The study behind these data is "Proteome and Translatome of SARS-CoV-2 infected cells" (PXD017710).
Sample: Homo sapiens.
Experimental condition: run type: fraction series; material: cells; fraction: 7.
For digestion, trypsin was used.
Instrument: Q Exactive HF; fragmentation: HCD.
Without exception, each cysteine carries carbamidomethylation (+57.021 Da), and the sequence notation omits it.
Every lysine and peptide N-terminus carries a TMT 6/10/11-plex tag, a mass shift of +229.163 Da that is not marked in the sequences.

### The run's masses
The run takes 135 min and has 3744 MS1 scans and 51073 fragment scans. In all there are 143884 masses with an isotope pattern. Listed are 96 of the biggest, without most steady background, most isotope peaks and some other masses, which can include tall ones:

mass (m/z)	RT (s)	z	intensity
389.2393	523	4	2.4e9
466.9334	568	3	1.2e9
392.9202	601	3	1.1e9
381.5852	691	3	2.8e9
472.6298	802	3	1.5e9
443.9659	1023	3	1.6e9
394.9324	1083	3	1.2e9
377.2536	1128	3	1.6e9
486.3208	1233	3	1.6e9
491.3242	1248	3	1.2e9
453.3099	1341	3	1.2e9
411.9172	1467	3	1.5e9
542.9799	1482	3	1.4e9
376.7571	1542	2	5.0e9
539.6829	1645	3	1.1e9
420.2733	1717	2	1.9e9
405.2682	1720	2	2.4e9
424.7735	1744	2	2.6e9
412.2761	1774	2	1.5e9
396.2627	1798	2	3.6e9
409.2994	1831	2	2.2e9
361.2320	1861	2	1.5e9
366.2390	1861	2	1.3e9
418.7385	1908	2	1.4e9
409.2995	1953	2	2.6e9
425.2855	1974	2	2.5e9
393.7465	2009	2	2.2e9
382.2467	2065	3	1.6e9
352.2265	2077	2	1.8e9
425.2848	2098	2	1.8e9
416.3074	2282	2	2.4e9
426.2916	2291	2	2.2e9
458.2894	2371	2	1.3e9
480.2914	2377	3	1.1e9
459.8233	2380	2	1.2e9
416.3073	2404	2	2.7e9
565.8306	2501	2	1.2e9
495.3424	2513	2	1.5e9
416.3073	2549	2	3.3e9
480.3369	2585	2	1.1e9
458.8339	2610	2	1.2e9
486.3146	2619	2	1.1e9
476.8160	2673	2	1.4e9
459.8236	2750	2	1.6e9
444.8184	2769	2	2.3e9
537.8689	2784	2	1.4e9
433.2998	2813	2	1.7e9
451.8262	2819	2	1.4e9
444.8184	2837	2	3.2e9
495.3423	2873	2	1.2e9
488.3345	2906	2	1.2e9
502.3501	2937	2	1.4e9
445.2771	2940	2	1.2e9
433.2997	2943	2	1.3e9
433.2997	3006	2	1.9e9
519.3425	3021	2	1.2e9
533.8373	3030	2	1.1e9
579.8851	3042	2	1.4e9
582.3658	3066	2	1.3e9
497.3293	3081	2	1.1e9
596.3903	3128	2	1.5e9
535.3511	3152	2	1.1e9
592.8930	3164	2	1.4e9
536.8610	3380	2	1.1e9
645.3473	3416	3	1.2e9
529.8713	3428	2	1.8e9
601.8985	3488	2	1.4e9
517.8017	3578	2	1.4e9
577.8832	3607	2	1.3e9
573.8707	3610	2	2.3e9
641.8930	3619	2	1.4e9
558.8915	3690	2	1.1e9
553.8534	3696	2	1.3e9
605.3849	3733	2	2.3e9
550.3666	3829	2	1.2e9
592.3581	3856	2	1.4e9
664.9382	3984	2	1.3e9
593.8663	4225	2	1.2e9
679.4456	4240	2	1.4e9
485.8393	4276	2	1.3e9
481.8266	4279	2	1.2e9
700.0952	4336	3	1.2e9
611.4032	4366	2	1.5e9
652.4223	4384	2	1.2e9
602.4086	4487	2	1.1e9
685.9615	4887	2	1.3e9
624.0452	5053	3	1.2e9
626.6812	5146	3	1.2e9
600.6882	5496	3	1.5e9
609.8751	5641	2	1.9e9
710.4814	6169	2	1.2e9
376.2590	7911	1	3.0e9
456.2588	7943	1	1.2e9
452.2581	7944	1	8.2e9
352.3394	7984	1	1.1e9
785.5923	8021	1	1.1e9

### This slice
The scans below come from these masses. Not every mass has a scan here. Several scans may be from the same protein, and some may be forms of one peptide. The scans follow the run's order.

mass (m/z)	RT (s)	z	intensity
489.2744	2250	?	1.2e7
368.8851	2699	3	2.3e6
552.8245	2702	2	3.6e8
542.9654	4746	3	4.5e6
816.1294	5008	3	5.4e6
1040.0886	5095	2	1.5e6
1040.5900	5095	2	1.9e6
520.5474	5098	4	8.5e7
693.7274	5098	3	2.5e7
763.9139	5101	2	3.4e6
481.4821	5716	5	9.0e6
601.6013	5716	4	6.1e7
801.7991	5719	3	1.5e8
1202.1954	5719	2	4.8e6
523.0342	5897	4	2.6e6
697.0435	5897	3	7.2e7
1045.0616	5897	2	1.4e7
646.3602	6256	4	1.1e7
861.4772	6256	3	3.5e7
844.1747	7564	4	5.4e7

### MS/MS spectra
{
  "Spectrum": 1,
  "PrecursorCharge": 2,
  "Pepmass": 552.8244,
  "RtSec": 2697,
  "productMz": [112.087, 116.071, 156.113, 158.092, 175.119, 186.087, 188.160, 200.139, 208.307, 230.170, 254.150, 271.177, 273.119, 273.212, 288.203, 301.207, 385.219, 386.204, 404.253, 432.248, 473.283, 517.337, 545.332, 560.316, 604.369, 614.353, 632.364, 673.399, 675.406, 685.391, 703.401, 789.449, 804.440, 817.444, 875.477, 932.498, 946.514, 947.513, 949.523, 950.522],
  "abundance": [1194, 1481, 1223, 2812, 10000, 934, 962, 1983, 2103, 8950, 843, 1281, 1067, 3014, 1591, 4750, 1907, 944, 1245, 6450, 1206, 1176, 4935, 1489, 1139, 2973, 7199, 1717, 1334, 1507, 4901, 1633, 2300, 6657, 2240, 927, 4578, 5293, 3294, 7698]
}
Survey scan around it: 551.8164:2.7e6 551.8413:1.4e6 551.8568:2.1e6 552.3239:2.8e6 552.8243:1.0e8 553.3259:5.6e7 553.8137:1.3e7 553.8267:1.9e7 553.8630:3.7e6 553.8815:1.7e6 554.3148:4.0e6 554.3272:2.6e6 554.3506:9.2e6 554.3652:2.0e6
Likeliest peptide: AMLSANIR (confidence 0.99)
Fragment matches: y1 at 175.119; y2 at 288.203; y4 at 473.283; y5 at 560.316; y6 at 673.399; y7 at 804.440; b1 at 301.207; b2 at 432.248; b3 at 545.332; b4 at 632.364; b5 at 703.401; b6 at 817.444; y1-NH3 at 158.092; y2-NH3 at 271.177; y3-NH3 at 385.219; b4-H2O at 614.353; b5-H2O at 685.391; a1 at 273.212; a2 at 404.253; a3 at 517.337; a4 at 604.369; a5 at 675.406; a6 at 789.449; internal AN at 186.087; internal SAN at 273.119; internal LSAN at 386.204; immonium R-NH3 at 112.087; whole tag at 230.170

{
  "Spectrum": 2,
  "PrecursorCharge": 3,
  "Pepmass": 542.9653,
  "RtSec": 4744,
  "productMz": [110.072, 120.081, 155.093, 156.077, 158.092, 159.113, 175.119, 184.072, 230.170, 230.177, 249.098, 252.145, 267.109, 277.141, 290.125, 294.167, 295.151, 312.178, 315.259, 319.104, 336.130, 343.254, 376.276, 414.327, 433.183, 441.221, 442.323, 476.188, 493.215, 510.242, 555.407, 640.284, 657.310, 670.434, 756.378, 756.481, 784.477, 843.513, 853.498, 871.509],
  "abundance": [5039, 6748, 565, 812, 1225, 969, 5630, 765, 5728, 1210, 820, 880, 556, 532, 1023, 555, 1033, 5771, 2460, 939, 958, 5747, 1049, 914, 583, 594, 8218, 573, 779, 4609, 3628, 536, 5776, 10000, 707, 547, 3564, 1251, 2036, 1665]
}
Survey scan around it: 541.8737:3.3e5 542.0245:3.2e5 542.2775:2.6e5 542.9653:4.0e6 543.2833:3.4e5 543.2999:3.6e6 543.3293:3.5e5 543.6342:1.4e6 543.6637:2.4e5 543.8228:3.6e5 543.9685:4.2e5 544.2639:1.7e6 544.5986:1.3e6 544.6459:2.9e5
Likeliest peptide: IVLDNSVFS[-18.0106]EHR (confidence 0.90)
Fragment matches: y1 at 175.119; y2 at 312.178; y3 at 441.221; y4 at 510.242; y5 at 657.310; y6 at 756.378; b1 at 343.254; b2 at 442.323; b3 at 555.407; b4 at 670.434; b5 at 784.477; b6 at 871.509; y1-NH3 at 158.092; y2-H2O at 294.167; y2-NH3 at 295.151; y4-NH3 at 493.215; y5-NH3 at 640.284; b6-H2O at 853.498; a1 at 315.259; a2 at 414.327; a5 at 756.481; a6 at 843.513; internal EH-H2O at 249.098; internal EH at 267.109; internal S[-18.0106]EH at 336.130; immonium H at 110.072; immonium F at 120.081; whole tag at 230.170

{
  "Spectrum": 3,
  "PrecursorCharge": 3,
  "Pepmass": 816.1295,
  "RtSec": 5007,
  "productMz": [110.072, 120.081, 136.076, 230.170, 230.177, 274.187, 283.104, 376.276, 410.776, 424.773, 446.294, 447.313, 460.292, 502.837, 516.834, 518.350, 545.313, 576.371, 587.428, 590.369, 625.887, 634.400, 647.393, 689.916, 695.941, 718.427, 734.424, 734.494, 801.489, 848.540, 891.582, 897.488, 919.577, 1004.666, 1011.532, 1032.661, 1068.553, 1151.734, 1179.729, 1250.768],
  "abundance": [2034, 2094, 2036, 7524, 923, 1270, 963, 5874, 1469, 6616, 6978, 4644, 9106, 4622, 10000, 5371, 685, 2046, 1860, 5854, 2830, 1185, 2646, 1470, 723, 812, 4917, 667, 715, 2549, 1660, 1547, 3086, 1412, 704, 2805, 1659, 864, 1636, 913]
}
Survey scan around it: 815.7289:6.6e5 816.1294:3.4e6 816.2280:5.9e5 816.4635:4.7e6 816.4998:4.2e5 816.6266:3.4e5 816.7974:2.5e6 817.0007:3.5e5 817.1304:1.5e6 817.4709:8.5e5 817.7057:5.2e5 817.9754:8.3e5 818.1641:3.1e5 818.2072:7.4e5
Likeliest peptide: KFNALFAQGNYSEAAK (confidence 0.99)
Fragment matches: y1 at 376.276; y2 at 447.313; y3 at 518.350; y4 at 647.393; y5 at 734.424; y6 at 897.488; y7 at 1011.532; y8 at 1068.553; b1 at 587.428; b2 at 734.494; b3 at 848.540; b3++ at 424.773; b4 at 919.577; b4++ at 460.292; b5 at 1032.661; b5++ at 516.834; b6 at 1179.729; b6++ at 590.369; b7 at 1250.768; b7++ at 625.887; b8++ at 689.916; b9++ at 718.427; a4 at 891.582; a5 at 1004.666; a6 at 1151.734; immonium F at 120.081; immonium Y at 136.076; whole tag at 230.170

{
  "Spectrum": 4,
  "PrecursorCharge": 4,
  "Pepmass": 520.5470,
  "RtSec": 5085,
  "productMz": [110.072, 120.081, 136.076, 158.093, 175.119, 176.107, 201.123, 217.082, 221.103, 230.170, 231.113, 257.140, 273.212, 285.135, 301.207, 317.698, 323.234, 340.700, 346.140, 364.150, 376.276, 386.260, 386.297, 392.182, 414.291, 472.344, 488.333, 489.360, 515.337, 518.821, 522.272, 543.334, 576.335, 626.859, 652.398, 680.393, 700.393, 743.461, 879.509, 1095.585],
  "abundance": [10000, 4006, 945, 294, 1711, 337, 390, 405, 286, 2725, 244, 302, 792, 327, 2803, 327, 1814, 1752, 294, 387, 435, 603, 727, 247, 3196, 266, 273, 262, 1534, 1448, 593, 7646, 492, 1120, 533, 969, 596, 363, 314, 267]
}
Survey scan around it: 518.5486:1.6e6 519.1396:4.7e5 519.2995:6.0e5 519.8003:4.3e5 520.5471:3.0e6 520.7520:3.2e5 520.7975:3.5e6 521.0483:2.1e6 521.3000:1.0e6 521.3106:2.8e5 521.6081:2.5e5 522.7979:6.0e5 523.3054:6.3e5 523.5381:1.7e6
Likeliest peptide: ALEHFTDLYDIKR (confidence 0.99)
Fragment matches: y1 at 175.119; y3++ at 323.234; y6++ at 518.821; y7++ at 576.335; y8++ at 626.859; y9++ at 700.393; b1 at 301.207; b2 at 414.291; b3 at 543.334; b4 at 680.393; b4++ at 340.700; b7++ at 522.272; y1-NH3 at 158.093; y4-NH3 at 743.461; a1 at 273.212; a2 at 386.297; a3 at 515.337; a4 at 652.398; internal TD at 217.082; internal HF-CO at 257.140; internal HF at 285.135; internal FTD-H2O at 346.140; internal FTD at 364.150; internal DLY at 392.182; immonium H at 110.072; immonium F at 120.081; immonium Y at 136.076; whole tag at 230.170

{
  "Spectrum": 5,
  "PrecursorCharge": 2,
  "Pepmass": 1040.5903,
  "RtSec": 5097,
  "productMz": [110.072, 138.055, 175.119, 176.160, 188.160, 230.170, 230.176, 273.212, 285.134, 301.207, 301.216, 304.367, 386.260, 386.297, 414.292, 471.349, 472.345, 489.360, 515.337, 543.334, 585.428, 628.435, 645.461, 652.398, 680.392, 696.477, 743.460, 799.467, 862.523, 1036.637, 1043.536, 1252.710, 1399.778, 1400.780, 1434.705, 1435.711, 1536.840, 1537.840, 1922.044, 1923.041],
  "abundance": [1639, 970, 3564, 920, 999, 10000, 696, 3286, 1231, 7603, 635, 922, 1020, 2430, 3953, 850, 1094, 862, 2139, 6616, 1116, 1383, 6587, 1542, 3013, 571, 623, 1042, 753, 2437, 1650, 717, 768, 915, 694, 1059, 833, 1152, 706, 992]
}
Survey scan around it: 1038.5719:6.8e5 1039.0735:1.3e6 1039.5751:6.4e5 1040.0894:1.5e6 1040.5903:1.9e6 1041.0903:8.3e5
Likeliest peptide: ALEHFTDLYDIKR at M+1 (confidence 0.99)
Fragment matches: y1 at 175.119; y3 at 645.461; y6 at 1036.637; y8 at 1252.710; y9 at 1399.778; y10 at 1536.840; b1 at 301.207; b2 at 414.292; b3 at 543.334; b4 at 680.392; b7 at 1043.536; b10 at 1434.705; y3-NH3 at 628.435; y4-NH3 at 743.460; a1 at 273.212; a2 at 386.297; a3 at 515.337; a4 at 652.398; internal HF at 285.134; internal IK at 471.349; immonium H at 110.072; whole tag at 230.170; y9 iso1 at 1400.780; b10 iso1 at 1435.711; y10 iso1 at 1537.840

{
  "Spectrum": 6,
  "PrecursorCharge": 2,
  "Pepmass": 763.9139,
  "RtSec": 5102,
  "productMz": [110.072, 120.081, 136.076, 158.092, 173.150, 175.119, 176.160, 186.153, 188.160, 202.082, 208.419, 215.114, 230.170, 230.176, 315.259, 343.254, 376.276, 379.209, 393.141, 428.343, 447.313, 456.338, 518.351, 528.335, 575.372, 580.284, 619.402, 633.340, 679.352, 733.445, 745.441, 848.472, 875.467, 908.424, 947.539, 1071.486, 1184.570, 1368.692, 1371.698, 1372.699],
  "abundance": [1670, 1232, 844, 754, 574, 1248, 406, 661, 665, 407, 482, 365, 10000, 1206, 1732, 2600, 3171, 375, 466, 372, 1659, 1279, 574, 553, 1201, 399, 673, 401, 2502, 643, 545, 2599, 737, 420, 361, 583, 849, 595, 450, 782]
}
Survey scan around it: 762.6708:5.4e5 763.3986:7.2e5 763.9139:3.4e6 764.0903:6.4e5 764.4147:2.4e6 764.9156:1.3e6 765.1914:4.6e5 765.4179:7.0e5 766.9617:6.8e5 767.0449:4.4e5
Likeliest peptide: LLYNN[+0.9840]VSNFGR (confidence 0.99)
Fragment matches: y1 at 175.119; y3 at 379.209; y5 at 580.284; y6 at 679.352; y8 at 908.424; y9 at 1071.486; y10 at 1184.570; b1 at 343.254; b2 at 456.338; b3 at 619.402; b4 at 733.445; b5 at 848.472; b6 at 947.539; y1-NH3 at 158.092; y2-NH3 at 215.114; a1 at 315.259; a2 at 428.343; internal SN at 202.082; internal YNN[+0.9840] at 393.141; immonium F at 120.081; immonium Y at 136.076; whole tag at 230.170

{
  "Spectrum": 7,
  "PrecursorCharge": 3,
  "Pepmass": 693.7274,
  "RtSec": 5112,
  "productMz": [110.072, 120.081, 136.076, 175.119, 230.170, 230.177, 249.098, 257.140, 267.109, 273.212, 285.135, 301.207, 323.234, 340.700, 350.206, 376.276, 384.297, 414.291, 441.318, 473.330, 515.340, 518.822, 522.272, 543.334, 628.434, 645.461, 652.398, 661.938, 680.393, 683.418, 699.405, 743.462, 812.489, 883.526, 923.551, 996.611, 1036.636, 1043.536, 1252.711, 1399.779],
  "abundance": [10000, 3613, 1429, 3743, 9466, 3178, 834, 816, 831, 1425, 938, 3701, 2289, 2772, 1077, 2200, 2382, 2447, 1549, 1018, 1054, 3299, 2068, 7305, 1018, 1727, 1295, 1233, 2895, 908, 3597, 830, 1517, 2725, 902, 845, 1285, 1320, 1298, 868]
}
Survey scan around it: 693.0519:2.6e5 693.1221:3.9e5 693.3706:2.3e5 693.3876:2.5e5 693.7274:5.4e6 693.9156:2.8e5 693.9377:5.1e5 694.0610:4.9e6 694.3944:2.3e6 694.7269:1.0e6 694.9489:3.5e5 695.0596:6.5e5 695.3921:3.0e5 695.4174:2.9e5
The same neutral mass as scan 4, at another charge and at about the same time. The peaks in common include that scan's b2, b3, b4, b4++, b7++, y1, y3++ and y6++.
Likeliest peptide: ALEHFTDLYDIKR (confidence 0.99)
Fragment matches: y1 at 175.119; y3 at 645.461; y3++ at 323.234; y5 at 923.551; y6 at 1036.636; y6++ at 518.822; y8 at 1252.711; y9 at 1399.779; b1 at 301.207; b2 at 414.291; b3 at 543.334; b4 at 680.393; b4++ at 340.700; b7 at 1043.536; b7++ at 522.272; y3-NH3 at 628.434; y4-NH3 at 743.462; a1 at 273.212; a3 at 515.340; a4 at 652.398; internal EH-H2O at 249.098; internal HF-CO at 257.140; internal EH at 267.109; internal HF at 285.135; immonium H at 110.072; immonium F at 120.081; immonium Y at 136.076; whole tag at 230.170

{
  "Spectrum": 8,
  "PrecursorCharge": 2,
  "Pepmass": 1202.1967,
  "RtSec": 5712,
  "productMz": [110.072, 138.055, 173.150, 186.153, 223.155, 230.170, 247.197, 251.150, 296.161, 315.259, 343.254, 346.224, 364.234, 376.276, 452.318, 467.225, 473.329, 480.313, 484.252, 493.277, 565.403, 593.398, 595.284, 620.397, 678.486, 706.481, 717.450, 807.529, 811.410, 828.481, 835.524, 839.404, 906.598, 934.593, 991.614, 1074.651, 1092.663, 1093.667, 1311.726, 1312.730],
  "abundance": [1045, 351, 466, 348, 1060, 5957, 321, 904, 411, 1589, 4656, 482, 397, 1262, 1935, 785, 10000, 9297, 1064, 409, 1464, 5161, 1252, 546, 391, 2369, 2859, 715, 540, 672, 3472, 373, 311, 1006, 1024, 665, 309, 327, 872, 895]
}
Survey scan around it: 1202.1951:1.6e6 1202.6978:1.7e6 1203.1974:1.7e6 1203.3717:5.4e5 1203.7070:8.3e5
Likeliest peptide: LHIIEVGTPPTGNQPFPK (confidence 0.99)
Fragment matches: y1 at 376.276; y2 at 473.329; y3 at 620.397; y4 at 717.450; y10 at 1311.726; b1 at 343.254; b2 at 480.313; b3 at 593.398; b4 at 706.481; b5 at 835.524; b6 at 934.593; b7 at 991.614; b8 at 1092.663; y5-NH3 at 828.481; b8-H2O at 1074.651; a1 at 315.259; a2 at 452.318; a3 at 565.403; a4 at 678.486; a5 at 807.529; a6 at 906.598; internal HI-CO at 223.155; internal HI at 251.150; internal TPP at 296.161; internal HII at 364.234; internal PPTGN at 467.225; internal HIIE at 493.277; internal PPTGNQ at 595.284; immonium H at 110.072; whole tag at 230.170; b8 iso1 at 1093.667; y10 iso1 at 1312.730

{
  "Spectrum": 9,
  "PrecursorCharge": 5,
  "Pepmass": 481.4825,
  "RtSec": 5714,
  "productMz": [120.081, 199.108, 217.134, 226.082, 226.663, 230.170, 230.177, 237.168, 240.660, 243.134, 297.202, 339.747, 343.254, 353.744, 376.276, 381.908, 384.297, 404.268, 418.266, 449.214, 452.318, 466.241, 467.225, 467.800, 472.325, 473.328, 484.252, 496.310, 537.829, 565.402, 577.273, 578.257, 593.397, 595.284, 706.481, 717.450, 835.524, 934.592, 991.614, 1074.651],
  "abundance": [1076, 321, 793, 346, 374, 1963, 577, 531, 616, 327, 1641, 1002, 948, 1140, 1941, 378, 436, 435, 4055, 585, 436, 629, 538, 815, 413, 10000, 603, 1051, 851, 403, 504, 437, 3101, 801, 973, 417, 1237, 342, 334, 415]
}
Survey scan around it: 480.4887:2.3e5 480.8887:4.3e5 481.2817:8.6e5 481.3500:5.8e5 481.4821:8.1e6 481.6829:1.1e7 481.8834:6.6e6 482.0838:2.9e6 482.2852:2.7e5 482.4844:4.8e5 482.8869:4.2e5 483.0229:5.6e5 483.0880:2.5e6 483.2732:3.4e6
Same neutral mass as scan 8, at another charge and at about the same time. Shared peaks include scan 8's b3, b4, b5, b6, b7, y1, y2 and y4.
Likeliest peptide: LHIIEVGTPPTGNQPFPK (confidence 0.99)
Fragment matches: y1 at 376.276; y2 at 473.328; y2++ at 237.168; y4 at 717.450; b1 at 343.254; b2++ at 240.660; b3 at 593.397; b3++ at 297.202; b4 at 706.481; b4++ at 353.744; b5 at 835.524; b5++ at 418.266; b6 at 934.592; b6++ at 467.800; b7 at 991.614; b7++ at 496.310; b8-H2O at 1074.651; b8-H2O++ at 537.829; a2 at 452.318; a3 at 565.402; internal TP at 199.108; internal IE at 243.134; internal PPTGN at 467.225; internal PPTGNQ at 595.284; immonium F at 120.081; whole tag at 230.170

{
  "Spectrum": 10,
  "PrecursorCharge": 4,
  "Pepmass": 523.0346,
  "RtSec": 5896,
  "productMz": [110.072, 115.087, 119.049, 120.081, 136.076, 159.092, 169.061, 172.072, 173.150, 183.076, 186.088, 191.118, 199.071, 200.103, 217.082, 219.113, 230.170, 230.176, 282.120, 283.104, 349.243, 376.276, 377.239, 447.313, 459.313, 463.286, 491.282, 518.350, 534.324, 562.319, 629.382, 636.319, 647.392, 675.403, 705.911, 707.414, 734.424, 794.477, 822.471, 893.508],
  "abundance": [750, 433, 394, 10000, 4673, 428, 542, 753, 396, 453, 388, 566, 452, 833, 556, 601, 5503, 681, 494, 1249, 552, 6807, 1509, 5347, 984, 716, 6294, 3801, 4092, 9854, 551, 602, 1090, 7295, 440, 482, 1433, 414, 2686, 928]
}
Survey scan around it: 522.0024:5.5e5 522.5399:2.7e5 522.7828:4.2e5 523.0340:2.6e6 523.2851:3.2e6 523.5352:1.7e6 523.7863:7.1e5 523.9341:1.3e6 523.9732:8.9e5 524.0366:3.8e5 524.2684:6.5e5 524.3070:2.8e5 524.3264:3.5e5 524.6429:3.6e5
Compared with scan 3, this peptide measures about 357.26 Da lighter. Shared peaks include that scan's y1, y2, y3, y4 and y5. Shifted by that mass: that scan's b2 to 377.239 (b1 here), b3 to 491.282 (b2 here), b4 to 562.319 (b3 here), b5 to 675.403 (b4 here), b6 to 822.471 (b5 here).
Likeliest peptide: FNALFAQGNYSEAAK (confidence 0.99)
Fragment matches: y1 at 376.276; y2 at 447.313; y3 at 518.350; y4 at 647.392; y5 at 734.424; b1 at 377.239; b2 at 491.282; b3 at 562.319; b4 at 675.403; b5 at 822.471; b6 at 893.508; y4-H2O at 629.382; a1 at 349.243; a2 at 463.286; a3 at 534.324; a5 at 794.477; internal GN at 172.072; internal NA at 186.088; internal FA-CO at 191.118; internal SE-H2O at 199.071; internal AQ at 200.103; internal SE at 217.082; internal FA at 219.113; immonium F at 120.081; immonium Y at 136.076; whole tag at 230.170

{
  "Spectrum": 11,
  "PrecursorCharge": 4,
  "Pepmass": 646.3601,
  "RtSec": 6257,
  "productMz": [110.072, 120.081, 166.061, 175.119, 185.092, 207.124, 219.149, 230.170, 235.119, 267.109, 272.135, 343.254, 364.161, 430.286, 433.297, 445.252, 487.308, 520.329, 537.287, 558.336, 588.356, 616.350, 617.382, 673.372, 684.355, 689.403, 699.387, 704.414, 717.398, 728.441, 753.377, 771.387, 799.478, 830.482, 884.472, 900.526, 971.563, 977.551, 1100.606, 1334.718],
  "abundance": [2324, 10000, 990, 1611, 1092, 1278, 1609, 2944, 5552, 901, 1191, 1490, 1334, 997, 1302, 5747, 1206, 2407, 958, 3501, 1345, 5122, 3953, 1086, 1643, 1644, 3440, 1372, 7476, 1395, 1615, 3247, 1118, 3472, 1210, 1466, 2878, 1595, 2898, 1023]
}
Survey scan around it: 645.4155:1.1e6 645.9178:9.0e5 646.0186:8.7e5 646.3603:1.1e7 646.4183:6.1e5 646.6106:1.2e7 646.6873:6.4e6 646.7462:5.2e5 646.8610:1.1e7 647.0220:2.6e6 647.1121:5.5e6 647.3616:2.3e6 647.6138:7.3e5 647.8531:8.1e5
Likeliest peptide: ISGETIFVTAPHEATAGIIGVNR (confidence 0.99)
Fragment matches: y1 at 175.119; y4 at 445.252; y5 at 558.336; y7 at 728.441; y8 at 799.478; y9 at 900.526; y10 at 971.563; y11 at 1100.606; y13 at 1334.718; b1 at 343.254; b2 at 430.286; b3 at 487.308; b4 at 616.350; b5 at 717.398; b6 at 830.482; b7 at 977.551; y2-NH3 at 272.135; a4 at 588.356; a5 at 689.403; internal PH-CO at 207.124; internal PH at 235.119; internal HE at 267.109; internal PHE at 364.161; immonium H at 110.072; immonium F at 120.081; whole tag at 230.170
Probable second peptide in the scan: GYSFSLTTFSPSGK, 3+, precursor 646.35. Ions: y2 at 433.297; y3 at 520.329; b3 at 537.287; y4 at 617.382; b4 at 684.355; y5 at 704.414; b5 at 771.387; b6 at 884.472

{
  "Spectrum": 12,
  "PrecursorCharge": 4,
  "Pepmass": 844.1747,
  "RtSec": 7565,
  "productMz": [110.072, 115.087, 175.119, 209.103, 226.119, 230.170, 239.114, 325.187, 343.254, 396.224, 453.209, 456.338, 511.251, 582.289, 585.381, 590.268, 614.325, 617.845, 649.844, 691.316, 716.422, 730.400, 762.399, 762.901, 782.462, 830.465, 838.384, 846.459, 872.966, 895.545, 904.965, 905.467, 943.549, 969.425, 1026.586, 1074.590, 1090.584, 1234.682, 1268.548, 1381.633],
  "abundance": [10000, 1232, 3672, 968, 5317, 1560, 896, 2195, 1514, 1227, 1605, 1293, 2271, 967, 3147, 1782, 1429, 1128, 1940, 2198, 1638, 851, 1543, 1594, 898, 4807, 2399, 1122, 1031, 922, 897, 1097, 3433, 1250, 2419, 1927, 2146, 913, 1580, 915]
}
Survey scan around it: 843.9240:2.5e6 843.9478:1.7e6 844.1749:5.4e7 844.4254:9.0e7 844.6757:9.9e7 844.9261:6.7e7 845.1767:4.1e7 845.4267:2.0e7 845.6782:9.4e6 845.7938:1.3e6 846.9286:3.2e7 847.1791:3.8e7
Likeliest peptide: LLEMNLM[+15.9949]HAPQVADAILGNQMFTHYDR (confidence 0.99)
Fragment matches: y1 at 175.119; y3 at 453.209; y4 at 590.268; y5 at 691.316; y6 at 838.384; y7 at 969.425; y10 at 1268.548; y11 at 1381.633; b1 at 343.254; b2 at 456.338; b3 at 585.381; b4 at 716.422; b5 at 830.465; b6 at 943.549; b7 at 1090.584; b8++ at 614.325; b9++ at 649.844; b11++ at 762.399; b14++ at 904.965; b7-CH4SO at 1026.586; b9-CH4SO at 1234.682; internal HA at 209.103; internal PQ at 226.119; internal TH at 239.114; internal PQV at 325.187; internal APQV at 396.224; internal PQVAD at 511.251; internal PQVADA at 582.289; immonium H at 110.072; whole tag at 230.170; b11++ iso1 at 762.901; b14++ iso1 at 905.467

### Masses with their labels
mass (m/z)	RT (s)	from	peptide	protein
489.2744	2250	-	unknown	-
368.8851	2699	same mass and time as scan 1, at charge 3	AMLSANIR	CLTC (or a close relative)
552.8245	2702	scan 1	AMLSANIR	CLTC (or a close relative)
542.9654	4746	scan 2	IVLDNSVFS[-18.0106]EHR	CLTC (or a close relative)
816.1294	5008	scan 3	KFNALFAQGNYSEAAK	CLTC
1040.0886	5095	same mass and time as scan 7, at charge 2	ALEHFTDLYDIKR	CLTC
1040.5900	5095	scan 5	ALEHFTDLYDIKR at M+1	CLTC
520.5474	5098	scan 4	ALEHFTDLYDIKR	CLTC
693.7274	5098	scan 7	ALEHFTDLYDIKR	CLTC
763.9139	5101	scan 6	LLYNN[+0.9840]VSNFGR	CLTC
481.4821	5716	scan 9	LHIIEVGTPPTGNQPFPK	CLTC
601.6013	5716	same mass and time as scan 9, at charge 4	LHIIEVGTPPTGNQPFPK	CLTC
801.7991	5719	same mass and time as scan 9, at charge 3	LHIIEVGTPPTGNQPFPK	CLTC
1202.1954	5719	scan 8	LHIIEVGTPPTGNQPFPK	CLTC
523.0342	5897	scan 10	FNALFAQGNYSEAAK	CLTC
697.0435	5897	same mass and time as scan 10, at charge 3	FNALFAQGNYSEAAK	CLTC
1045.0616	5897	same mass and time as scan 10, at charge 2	FNALFAQGNYSEAAK	CLTC
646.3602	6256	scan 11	ISGETIFVTAPHEATAGIIGVNR	CLTC
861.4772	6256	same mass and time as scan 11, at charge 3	ISGETIFVTAPHEATAGIIGVNR	CLTC
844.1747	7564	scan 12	LLEMNLM[+15.9949]HAPQVADAILGNQMFTHYDR	CLTC

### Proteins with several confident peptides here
- Scans 1, 2, 3, 4, 5, 6, 7, 8, 9, 10, 11 and 12: 9 peptides of Clathrin heavy chain 1 (CLTC, Q00610). These scans cover residues 228-245, 298-320, 367-382, 584-610, 626-638, 669-676, 1011-1022 and 1216-1226 of its 1675 residues. 2 of the peptides could also come from a close relative.